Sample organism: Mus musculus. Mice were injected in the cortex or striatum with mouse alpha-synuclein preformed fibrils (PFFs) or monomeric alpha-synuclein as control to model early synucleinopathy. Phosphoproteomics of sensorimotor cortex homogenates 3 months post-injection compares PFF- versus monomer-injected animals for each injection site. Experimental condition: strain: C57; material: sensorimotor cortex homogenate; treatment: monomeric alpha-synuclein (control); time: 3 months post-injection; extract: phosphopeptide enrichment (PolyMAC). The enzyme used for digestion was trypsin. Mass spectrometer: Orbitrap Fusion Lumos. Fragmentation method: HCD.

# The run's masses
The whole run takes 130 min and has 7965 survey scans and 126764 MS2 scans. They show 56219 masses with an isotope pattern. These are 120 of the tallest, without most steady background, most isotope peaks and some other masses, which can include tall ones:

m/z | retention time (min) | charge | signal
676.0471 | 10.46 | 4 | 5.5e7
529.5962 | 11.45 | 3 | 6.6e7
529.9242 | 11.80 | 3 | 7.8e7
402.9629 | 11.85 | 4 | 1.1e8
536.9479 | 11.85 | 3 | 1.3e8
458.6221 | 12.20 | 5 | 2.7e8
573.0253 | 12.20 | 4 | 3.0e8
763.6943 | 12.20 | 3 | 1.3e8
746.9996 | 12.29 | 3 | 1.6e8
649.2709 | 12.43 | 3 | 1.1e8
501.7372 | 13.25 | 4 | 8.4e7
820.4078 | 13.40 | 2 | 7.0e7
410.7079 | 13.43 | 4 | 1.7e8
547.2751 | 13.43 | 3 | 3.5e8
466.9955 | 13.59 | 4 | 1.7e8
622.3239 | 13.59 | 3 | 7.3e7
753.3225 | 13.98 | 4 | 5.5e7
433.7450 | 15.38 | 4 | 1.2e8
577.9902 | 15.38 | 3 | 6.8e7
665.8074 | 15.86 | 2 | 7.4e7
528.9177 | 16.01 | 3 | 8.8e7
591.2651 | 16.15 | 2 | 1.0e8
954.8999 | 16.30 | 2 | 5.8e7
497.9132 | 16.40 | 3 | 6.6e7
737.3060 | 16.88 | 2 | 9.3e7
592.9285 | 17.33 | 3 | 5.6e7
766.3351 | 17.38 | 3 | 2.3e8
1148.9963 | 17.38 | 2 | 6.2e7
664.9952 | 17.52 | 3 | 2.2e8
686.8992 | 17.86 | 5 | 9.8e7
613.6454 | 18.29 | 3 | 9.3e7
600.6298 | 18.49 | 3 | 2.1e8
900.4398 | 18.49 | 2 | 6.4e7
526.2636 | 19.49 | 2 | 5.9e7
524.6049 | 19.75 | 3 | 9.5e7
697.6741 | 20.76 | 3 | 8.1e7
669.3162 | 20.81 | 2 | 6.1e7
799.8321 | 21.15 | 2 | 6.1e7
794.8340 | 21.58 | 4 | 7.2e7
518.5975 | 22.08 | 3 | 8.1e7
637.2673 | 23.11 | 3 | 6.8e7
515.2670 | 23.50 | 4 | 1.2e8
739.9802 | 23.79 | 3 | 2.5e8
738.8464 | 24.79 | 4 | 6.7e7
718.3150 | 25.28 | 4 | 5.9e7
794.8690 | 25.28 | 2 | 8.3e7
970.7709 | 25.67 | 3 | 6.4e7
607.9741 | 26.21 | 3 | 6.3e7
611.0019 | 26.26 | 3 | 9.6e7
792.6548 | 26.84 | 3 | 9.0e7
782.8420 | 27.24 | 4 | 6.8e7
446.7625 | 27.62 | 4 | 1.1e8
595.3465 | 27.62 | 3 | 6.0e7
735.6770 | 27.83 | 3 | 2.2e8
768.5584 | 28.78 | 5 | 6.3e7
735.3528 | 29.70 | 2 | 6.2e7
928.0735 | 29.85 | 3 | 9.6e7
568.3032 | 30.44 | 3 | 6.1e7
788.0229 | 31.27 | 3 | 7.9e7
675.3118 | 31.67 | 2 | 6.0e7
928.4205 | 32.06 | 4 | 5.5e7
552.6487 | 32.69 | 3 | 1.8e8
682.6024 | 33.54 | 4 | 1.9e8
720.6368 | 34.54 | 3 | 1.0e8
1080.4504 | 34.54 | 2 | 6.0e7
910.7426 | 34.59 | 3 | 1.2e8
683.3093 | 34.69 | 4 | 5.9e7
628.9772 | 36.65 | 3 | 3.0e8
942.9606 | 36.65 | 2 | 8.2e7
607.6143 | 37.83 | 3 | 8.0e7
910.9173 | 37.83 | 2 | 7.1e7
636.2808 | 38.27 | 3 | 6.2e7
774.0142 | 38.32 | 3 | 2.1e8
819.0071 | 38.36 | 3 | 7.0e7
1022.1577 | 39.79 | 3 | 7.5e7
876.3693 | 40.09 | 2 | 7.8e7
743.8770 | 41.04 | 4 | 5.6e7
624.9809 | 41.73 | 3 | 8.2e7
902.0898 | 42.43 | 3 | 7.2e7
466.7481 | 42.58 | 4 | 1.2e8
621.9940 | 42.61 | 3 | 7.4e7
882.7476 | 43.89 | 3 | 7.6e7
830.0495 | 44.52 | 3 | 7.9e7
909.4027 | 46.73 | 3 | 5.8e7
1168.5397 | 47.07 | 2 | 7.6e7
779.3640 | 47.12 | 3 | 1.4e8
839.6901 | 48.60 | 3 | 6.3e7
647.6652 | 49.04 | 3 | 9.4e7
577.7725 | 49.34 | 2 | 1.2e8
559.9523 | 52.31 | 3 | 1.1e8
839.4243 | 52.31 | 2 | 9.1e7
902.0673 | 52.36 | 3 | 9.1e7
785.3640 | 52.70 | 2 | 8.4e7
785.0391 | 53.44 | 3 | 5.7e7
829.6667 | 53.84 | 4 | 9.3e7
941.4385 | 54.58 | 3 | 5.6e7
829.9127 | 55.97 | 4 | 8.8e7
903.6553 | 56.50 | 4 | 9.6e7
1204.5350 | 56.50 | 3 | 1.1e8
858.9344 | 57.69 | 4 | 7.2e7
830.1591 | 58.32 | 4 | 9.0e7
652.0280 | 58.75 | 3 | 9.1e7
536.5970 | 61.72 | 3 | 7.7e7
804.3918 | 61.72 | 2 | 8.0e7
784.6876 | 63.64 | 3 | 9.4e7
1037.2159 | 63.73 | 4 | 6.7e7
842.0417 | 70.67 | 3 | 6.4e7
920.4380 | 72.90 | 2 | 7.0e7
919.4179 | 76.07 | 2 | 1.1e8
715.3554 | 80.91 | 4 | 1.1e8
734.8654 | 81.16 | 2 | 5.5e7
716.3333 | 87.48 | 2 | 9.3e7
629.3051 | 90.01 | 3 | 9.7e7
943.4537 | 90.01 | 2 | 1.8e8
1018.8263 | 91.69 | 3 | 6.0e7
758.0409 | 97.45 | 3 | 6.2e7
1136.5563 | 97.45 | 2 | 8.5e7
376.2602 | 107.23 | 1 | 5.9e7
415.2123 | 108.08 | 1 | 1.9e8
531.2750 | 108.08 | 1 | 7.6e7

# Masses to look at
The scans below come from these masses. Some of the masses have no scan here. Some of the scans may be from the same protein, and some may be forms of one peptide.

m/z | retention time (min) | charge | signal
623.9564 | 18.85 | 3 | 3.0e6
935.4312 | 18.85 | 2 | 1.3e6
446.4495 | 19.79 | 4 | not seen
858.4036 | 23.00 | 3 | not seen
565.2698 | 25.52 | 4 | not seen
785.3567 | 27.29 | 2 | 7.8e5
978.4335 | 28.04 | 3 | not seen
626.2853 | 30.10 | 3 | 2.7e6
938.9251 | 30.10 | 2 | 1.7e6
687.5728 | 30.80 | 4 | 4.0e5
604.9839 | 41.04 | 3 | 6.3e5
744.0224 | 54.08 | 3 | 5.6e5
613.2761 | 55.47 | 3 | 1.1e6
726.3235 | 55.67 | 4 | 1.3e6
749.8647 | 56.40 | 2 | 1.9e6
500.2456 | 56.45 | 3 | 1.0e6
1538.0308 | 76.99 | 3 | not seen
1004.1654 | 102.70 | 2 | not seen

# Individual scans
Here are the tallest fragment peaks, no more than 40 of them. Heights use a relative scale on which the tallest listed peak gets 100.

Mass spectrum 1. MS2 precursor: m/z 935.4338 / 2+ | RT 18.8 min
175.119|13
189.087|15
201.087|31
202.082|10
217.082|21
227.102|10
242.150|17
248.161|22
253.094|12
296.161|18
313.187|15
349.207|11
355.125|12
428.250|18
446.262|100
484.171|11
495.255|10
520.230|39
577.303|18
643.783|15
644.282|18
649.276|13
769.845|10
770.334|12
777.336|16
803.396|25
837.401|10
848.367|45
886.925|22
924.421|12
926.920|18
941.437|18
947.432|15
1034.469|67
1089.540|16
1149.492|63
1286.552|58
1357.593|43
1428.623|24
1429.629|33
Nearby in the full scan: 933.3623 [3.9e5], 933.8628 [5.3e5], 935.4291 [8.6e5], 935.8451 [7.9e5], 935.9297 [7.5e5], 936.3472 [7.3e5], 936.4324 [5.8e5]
Peptide matches: {"EAIQAAHDSVAQEGQC[Carbamidomethyl]R": "99%"}
From: Ubiquitin carboxyl-terminal hydrolase isozyme L1 (Uchl1, Q9R0P9)
Peak identities:
y1 175.12
b2 201.09
internal IQ 242.15
internal HD 253.09
b3-H2O 296.16
internal AIQ 313.19
b5-H2O 495.26
y4 520.23
y11^2 643.78
y11^2+i 644.28
y5 649.28
y14-H2O^2 769.85
y14-NH3^2 770.33
y6 777.34
y7 848.37
parent-NH3^2 926.92
y8 947.43
y9 1034.47
y10 1149.49
y11 1286.55
y12 1357.59
y13 1428.62
y13+i 1429.63

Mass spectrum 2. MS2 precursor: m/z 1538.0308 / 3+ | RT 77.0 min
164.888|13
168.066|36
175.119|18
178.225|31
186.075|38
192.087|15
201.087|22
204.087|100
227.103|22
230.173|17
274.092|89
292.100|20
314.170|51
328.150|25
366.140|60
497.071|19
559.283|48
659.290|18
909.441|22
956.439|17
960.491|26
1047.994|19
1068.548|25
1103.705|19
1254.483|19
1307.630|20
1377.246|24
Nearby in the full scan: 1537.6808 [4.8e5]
Peptide matches: unassigned

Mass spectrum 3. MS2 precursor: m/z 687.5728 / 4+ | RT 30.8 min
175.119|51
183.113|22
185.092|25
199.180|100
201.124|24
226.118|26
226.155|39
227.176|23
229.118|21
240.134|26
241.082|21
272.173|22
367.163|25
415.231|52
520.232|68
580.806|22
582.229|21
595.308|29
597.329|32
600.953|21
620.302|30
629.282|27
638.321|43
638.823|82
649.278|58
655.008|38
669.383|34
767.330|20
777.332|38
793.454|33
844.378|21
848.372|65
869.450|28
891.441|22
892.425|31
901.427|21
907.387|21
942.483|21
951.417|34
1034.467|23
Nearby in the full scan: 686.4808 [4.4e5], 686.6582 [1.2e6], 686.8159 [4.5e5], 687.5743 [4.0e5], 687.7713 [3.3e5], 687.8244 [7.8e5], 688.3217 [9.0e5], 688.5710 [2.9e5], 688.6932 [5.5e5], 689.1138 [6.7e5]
Relative to scan 1, this peptide measures about 877.41 Da heavier. The peaks in common include scan 1's y1, y4, y5, y6, y7 and y9.
Peptide matches: {"AKC[Carbamidomethyl]FEKNEAIQAAHDSVAQEGQC[Carbamidomethyl]R": "90%"}
From: Ubiquitin carboxyl-terminal hydrolase isozyme L1 (Uchl1, Q9R0P9)
Peak identities:
y1 175.12
b2-NH3 183.11
y4 520.23
b16^3 600.95
y5 649.28
y6 777.33
y7 848.37
b16-NH3^2 892.43
y9 1034.47

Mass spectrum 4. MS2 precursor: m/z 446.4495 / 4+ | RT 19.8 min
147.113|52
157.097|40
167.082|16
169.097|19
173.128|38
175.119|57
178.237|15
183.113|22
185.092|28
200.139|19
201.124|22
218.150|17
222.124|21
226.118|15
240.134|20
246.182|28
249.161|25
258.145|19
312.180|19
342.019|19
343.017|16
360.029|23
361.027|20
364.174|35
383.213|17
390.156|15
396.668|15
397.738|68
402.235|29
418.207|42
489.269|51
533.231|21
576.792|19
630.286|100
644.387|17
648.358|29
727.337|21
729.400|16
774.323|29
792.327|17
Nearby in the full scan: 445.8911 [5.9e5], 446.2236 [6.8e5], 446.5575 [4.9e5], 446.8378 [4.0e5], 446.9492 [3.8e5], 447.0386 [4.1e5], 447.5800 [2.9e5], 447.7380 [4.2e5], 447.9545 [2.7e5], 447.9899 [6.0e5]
Peptide matches: {"DHHLSDSYTPPDQDR": "99%"}
From: Hyaluronan and proteoglycan link protein 1 (Hapln1, Q9QUP5)
Peak identities:
y1 175.12
y6^2 364.17
b3 390.16
b7^2 396.67
y3 418.21
y4 533.23
y5 630.29
y6 727.34
b7-H2O 774.32
b7 792.33

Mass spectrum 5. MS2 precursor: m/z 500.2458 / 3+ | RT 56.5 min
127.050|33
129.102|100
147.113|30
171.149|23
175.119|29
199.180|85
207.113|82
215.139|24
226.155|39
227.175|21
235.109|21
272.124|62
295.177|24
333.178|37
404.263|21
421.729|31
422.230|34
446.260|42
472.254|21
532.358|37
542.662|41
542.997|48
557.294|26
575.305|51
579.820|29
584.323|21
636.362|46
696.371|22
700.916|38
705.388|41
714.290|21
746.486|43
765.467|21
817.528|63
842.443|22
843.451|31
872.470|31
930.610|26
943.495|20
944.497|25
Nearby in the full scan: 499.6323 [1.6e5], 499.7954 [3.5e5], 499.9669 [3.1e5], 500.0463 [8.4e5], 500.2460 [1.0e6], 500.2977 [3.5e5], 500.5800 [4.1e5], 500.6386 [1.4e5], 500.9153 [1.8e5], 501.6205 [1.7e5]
Peptide matches: {"SFS[Phospho]PKSPLELGEK": "95%"}
From: NGFI-A-binding protein 2 (Nab2, Q61127)
Peak identities:
y1-H2O 129.10
y1 147.11
a2 207.11
b2 235.11
y3 333.18
y4 446.26
y5-H2O 557.29
y5 575.31
b6 714.29
y8 872.47

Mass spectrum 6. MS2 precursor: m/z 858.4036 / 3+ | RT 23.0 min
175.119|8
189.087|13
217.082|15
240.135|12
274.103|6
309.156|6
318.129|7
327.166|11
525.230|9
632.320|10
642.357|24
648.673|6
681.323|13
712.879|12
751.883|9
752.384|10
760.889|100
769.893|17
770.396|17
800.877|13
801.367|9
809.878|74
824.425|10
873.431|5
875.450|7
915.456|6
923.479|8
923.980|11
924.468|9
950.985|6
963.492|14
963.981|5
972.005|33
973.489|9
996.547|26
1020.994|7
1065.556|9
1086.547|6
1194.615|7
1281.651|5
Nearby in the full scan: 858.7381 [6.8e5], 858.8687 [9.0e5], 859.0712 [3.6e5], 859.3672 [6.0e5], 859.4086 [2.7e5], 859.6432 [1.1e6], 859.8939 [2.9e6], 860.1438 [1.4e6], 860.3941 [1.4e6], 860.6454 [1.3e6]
Peptide matches: {"SETSQPPTPGS[Phospho]PSHSPLHSGPRPR": "75%"}
From: Tau-tubulin kinase 1 (Ttbk1, Q6PCN3), if the peptide is right
Peak identities:
y1 175.12
a2 189.09
b2 217.08
b3 318.13
y13^2 712.88
y16-H3PO4^2 824.43
y18-H3PO4^2 923.48
y18-H3PO4^2+i 923.98
y19-H3PO4^2 972.01
y19^2 1020.99

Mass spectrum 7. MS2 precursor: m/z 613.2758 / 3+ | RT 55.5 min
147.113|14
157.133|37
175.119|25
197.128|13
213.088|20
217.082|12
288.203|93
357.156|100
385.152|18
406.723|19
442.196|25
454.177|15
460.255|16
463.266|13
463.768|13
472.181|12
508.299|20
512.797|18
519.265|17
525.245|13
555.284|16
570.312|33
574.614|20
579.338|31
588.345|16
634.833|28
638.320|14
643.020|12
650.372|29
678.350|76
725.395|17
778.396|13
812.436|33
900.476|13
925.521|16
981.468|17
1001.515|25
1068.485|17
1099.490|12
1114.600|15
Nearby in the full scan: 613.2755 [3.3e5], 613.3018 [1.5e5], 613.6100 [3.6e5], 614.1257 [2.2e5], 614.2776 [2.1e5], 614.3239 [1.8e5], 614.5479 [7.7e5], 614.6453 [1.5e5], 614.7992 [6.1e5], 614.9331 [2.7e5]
Peptide matches: {"[Gln->pyro-Glu]-QGS[Phospho]FSEDVISHKGDLR": "95%"}
From: Microtubule-actin cross-linking factor 1, isoforms 1/2/3/4 (Macf1, Q9QXZ0)
Peak identities:
y1 175.12
internal SE 217.08
y2 288.20
b4-H3PO4 385.15
y7^2 406.72
y4 460.26
y8^2 463.27
y8^2+i 463.77
b5-H3PO4 472.18
y9^2 512.80
y10^2 570.31
y5 588.35
y11^2 634.83
y12^2 678.35
y7 812.44
y8 925.52

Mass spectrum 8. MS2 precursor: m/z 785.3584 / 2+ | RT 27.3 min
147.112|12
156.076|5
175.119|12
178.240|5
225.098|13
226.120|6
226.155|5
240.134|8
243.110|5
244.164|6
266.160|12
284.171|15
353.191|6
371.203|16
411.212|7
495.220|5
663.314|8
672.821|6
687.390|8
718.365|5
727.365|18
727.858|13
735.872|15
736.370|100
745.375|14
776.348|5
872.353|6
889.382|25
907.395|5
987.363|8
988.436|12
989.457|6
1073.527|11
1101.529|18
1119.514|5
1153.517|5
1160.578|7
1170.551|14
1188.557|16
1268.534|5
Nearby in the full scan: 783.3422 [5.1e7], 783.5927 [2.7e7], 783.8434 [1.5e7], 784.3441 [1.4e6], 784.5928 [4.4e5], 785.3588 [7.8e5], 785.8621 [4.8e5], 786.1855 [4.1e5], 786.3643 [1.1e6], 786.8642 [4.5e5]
Peptide matches: {"RQGS[Phospho]FSEDVISHK": "70%", "RQGSFS[Phospho]EDVISHK": "25%"}
Positional isomers that this scan does not fully resolve.
From: Microtubule-actin cross-linking factor 1, isoforms 1/2/3/4 (Macf1, Q9QXZ0)
Peak identities (first sequence):
y1 147.11
internal SH 225.10
y2-H2O 266.16
y2 284.17
y3-H2O 353.19
y3 371.20
b4-H3PO4 411.21
b12-H3PO4^2 663.31
parent-H3PO4^2 736.37
parent-H2O^2 776.35
b8-H3PO4 889.38
b8 987.36
b9-H3PO4 988.44
b10-H3PO4 1101.53
b11-H3PO4 1188.56
b11-H2O 1268.53

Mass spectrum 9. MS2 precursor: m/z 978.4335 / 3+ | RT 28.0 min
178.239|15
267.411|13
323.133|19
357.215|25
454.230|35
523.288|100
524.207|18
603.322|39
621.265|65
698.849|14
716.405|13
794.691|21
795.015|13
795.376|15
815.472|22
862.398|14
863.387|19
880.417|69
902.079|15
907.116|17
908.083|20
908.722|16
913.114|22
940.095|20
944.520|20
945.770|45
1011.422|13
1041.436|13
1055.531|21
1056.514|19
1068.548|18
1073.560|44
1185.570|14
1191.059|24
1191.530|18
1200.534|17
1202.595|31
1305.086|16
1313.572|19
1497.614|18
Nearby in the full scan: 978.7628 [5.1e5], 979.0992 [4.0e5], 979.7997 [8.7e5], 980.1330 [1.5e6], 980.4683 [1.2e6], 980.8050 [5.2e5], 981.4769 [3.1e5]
Peptide matches: {"LPENGGNRAEDS[Phospho]SEGHEEEVLGGRGEK at M+1": "50%", "LPENGGNRAEDSS[Phospho]EGHEEEVLGGRGEK at M+1": "25%", "LPEN[Deamidated]GGNRAEDS[Phospho]SEGHEEEVLGGRGEK": "5%"}
From: Receptor-type tyrosine-protein phosphatase-like N (Ptprn, Q60673)
Peak identities (first sequence):
b4 454.23
y6 603.32
y13^2 698.85
y7 716.41
y8 815.47
y9 944.52
y10 1073.56
y11-NH3 1185.57
y11 1202.60

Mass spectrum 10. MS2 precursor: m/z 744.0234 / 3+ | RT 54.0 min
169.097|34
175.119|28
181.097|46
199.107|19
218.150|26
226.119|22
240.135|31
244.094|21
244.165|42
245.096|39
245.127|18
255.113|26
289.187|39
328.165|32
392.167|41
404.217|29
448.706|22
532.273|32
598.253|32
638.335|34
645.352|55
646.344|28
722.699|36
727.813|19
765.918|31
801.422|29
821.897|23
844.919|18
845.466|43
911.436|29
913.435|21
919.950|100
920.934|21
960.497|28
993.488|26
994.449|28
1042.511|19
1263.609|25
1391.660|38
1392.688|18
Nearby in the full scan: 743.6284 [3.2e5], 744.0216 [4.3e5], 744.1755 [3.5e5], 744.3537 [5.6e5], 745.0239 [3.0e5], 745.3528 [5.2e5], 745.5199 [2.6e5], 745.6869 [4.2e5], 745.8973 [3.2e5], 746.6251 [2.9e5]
Peptide matches: {"M[Oxidation]PFPVNHGASSEDSLLQDAAK": "99%"}
From: Ubiquitin carboxyl-terminal hydrolase isozyme L1 (Uchl1, Q9R0P9)
Peak identities:
b2-CH4SO 181.10
y2 218.15
internal QD 244.09
b2 245.10
internal PF 245.13
y3 289.19
b3-CH4SO 328.17
b3 392.17
y4 404.22
b8^2 448.71
y5 532.27
b6-CH4SO 638.34
y6 645.35
b14-H2O^2 727.81
y16^2 821.90
y8 845.47
y18-NH3^2 911.44
y18^2 919.95
y9 960.50
y19^2 993.49
y12 1263.61
y14 1391.66

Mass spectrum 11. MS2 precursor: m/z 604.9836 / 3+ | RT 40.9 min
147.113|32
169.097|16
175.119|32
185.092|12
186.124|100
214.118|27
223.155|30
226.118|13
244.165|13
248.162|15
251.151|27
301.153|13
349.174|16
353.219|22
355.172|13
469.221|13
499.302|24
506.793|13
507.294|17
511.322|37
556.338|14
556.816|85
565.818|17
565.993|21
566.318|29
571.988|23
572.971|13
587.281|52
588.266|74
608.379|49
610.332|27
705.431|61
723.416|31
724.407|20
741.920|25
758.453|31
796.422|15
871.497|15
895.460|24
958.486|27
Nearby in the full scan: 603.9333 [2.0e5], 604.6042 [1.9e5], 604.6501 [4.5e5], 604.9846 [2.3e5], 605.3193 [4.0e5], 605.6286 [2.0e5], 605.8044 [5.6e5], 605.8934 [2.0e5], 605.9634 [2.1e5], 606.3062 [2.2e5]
Peptide matches: {"NVGKDPLT[Phospho]TTPPPPVAK at M+1": "35%", "NVGKDPLTTT[Phospho]PPPPVAK at M+1": "30%", "NVGKDPLTT[Phospho]TPPPPVAK at M+1": "25%"}
Positional isomers that this scan does not fully resolve.
From: Arf-GAP with SH3 domain, ANK repeat and PH domain-containing protein 2 (Asap2, Q7SIG6)
Peak identities (first sequence):
y1 147.11
a2 186.12
b2 214.12
internal GKD 301.15
y7^2 353.22
y5 511.32
parent-H3PO4^3 571.99
y6 608.38
y7 705.43
b7 724.41

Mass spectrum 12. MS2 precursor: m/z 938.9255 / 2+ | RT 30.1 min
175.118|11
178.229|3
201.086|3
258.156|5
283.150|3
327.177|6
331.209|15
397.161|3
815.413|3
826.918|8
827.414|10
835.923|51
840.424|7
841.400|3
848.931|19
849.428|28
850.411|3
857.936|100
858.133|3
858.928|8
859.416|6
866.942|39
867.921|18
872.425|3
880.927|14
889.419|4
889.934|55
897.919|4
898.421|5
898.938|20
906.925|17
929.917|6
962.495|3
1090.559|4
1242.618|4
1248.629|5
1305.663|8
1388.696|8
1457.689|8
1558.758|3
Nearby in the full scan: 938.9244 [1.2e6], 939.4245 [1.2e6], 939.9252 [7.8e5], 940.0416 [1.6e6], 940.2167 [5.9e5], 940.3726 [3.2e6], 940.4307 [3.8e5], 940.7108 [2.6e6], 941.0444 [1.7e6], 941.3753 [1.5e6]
Peptide matches: {"RTS[Phospho]M[Oxidation]GGTQQQFVEGVR": "90%", "RT[Phospho]SM[Oxidation]GGTQQQFVEGVR": "5%"}
Positional isomers that this scan does not fully resolve.
From: Catenin beta-1 (Ctnnb1, Q02248)
Peak identities (first sequence):
y1 175.12
b2 258.16
b3-H3PO4 327.18
y3 331.21
a3 397.16
parent-H3PO4^2 889.93
parent-CH4SO^2 906.93
parent-H2O^2 929.92
y8 962.50
y9 1090.56
y11 1248.63
y12 1305.66
y13-CH4SO 1388.70

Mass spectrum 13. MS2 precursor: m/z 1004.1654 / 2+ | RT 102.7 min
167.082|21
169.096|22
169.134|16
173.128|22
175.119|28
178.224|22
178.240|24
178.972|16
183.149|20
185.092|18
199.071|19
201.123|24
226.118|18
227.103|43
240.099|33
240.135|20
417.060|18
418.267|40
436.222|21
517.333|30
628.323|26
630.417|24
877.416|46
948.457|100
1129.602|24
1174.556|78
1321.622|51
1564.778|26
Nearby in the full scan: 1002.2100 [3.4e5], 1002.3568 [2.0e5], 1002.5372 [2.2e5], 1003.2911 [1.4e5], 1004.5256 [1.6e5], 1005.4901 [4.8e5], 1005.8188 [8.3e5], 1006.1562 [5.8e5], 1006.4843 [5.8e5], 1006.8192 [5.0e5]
Peptide matches: unknown

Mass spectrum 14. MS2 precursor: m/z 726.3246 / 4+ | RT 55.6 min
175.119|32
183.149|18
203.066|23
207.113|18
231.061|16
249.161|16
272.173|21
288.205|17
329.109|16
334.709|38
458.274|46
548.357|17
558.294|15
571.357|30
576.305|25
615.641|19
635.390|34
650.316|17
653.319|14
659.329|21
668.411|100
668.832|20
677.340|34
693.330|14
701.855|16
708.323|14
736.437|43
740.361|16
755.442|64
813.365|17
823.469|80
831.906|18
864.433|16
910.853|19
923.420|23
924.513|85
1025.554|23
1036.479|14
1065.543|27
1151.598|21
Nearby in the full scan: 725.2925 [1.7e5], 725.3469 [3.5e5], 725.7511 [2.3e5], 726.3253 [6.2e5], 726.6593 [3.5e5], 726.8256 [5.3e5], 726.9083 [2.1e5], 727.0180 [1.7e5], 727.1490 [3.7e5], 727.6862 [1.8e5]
Peptide matches: {"DDDSDVHS[Phospho]PRYSFSDDTKSPLSVPR": "50%", "DDDS[Phospho]DVHSPRYSFSDDTKSPLSVPR": "15%", "DDDSDVHSPRYSFS[Phospho]DDTKSPLSVPR": "10%", "DDDSDVHSPRYS[Phospho]FSDDTKSPLSVPR": "10%"}
Positional isomers that this scan does not fully resolve.
From: Sorbin and SH3 domain-containing protein 1 (Sorbs1, Q62417)
Peak identities (first sequence):
y1 175.12
a2 203.07
b2 231.06
y2 272.17
y6^2 334.71
y4 458.27
y5 571.36
y6 668.41
y7 755.44
b16-H3PO4^2 910.85

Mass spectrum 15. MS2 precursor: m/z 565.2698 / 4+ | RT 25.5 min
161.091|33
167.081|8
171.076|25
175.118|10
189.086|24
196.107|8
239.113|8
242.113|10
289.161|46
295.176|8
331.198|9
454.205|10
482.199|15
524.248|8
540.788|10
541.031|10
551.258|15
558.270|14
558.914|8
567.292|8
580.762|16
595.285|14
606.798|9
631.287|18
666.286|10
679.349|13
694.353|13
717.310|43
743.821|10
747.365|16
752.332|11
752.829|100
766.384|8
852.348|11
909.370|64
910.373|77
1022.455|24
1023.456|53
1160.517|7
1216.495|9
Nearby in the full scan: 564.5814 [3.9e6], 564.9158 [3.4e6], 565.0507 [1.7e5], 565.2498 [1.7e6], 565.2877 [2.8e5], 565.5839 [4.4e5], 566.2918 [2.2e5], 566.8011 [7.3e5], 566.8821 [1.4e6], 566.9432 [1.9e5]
Peptide matches: {"RPDAPAASLS[Phospho]PPAAEPGHSGHR": "85%"}
From: Smad nuclear-interacting protein 1 (Snip1, Q8BIZ6)
Peak identities:
y1 175.12
y11^2 558.27
y12^2 606.80
b7 679.35
y7 747.37
b8 766.38

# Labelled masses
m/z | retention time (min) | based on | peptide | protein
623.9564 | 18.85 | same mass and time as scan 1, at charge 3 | EAIQAAHDSVAQEGQC[Carbamidomethyl]R | Uchl1
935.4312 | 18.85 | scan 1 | EAIQAAHDSVAQEGQC[Carbamidomethyl]R | Uchl1
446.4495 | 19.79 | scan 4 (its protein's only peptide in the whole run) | DHHLSDSYTPPDQDR | Hapln1 (rests on one peptide)
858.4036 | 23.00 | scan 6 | SETSQPPTPGS[Phospho]PSHSPLHSGPRPR (uncertain) | Ttbk1, if the peptide is right
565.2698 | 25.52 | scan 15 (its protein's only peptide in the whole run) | RPDAPAASLS[Phospho]PPAAEPGHSGHR | Snip1 (rests on one peptide)
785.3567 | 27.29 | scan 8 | RQGS[Phospho]FSEDVISHK (site uncertain) | Macf1
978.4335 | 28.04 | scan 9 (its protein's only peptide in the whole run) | LPENGGNRAEDS[Phospho]SEGHEEEVLGGRGEK at M+1 (modification uncertain) | Ptprn (rests on one peptide)
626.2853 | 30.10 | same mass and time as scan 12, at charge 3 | RTS[Phospho]M[Oxidation]GGTQQQFVEGVR (site uncertain) | Ctnnb1
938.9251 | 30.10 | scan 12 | RTS[Phospho]M[Oxidation]GGTQQQFVEGVR (site uncertain) | Ctnnb1
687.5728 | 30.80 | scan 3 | AKC[Carbamidomethyl]FEKNEAIQAAHDSVAQEGQC[Carbamidomethyl]R | Uchl1
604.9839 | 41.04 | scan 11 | NVGKDPLT[Phospho]TTPPPPVAK at M+1 (site uncertain) | Asap2
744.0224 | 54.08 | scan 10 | M[Oxidation]PFPVNHGASSEDSLLQDAAK | Uchl1
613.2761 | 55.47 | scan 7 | [Gln->pyro-Glu]-QGS[Phospho]FSEDVISHKGDLR | Macf1
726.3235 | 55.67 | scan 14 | DDDSDVHS[Phospho]PRYSFSDDTKSPLSVPR (site uncertain) | Sorbs1
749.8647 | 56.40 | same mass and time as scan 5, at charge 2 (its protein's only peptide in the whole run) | SFS[Phospho]PKSPLELGEK | Nab2 (rests on one peptide)
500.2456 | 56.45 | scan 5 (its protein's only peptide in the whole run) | SFS[Phospho]PKSPLELGEK | Nab2 (rests on one peptide)
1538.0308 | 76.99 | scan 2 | unknown | -
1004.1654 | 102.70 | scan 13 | unknown | -

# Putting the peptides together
- Scans 1, 3 and 10: 3 peptides of Ubiquitin carboxyl-terminal hydrolase isozyme L1 (Uchl1, Q9R0P9). These scans cover residues 130-153 and 179-199 of its 223 residues.
- Scans 7 and 8: 2 peptides of Microtubule-actin cross-linking factor 1, isoforms 1/2/3/4 (Macf1, Q9QXZ0). These scans cover residues 3886-3902 of its 7354 residues.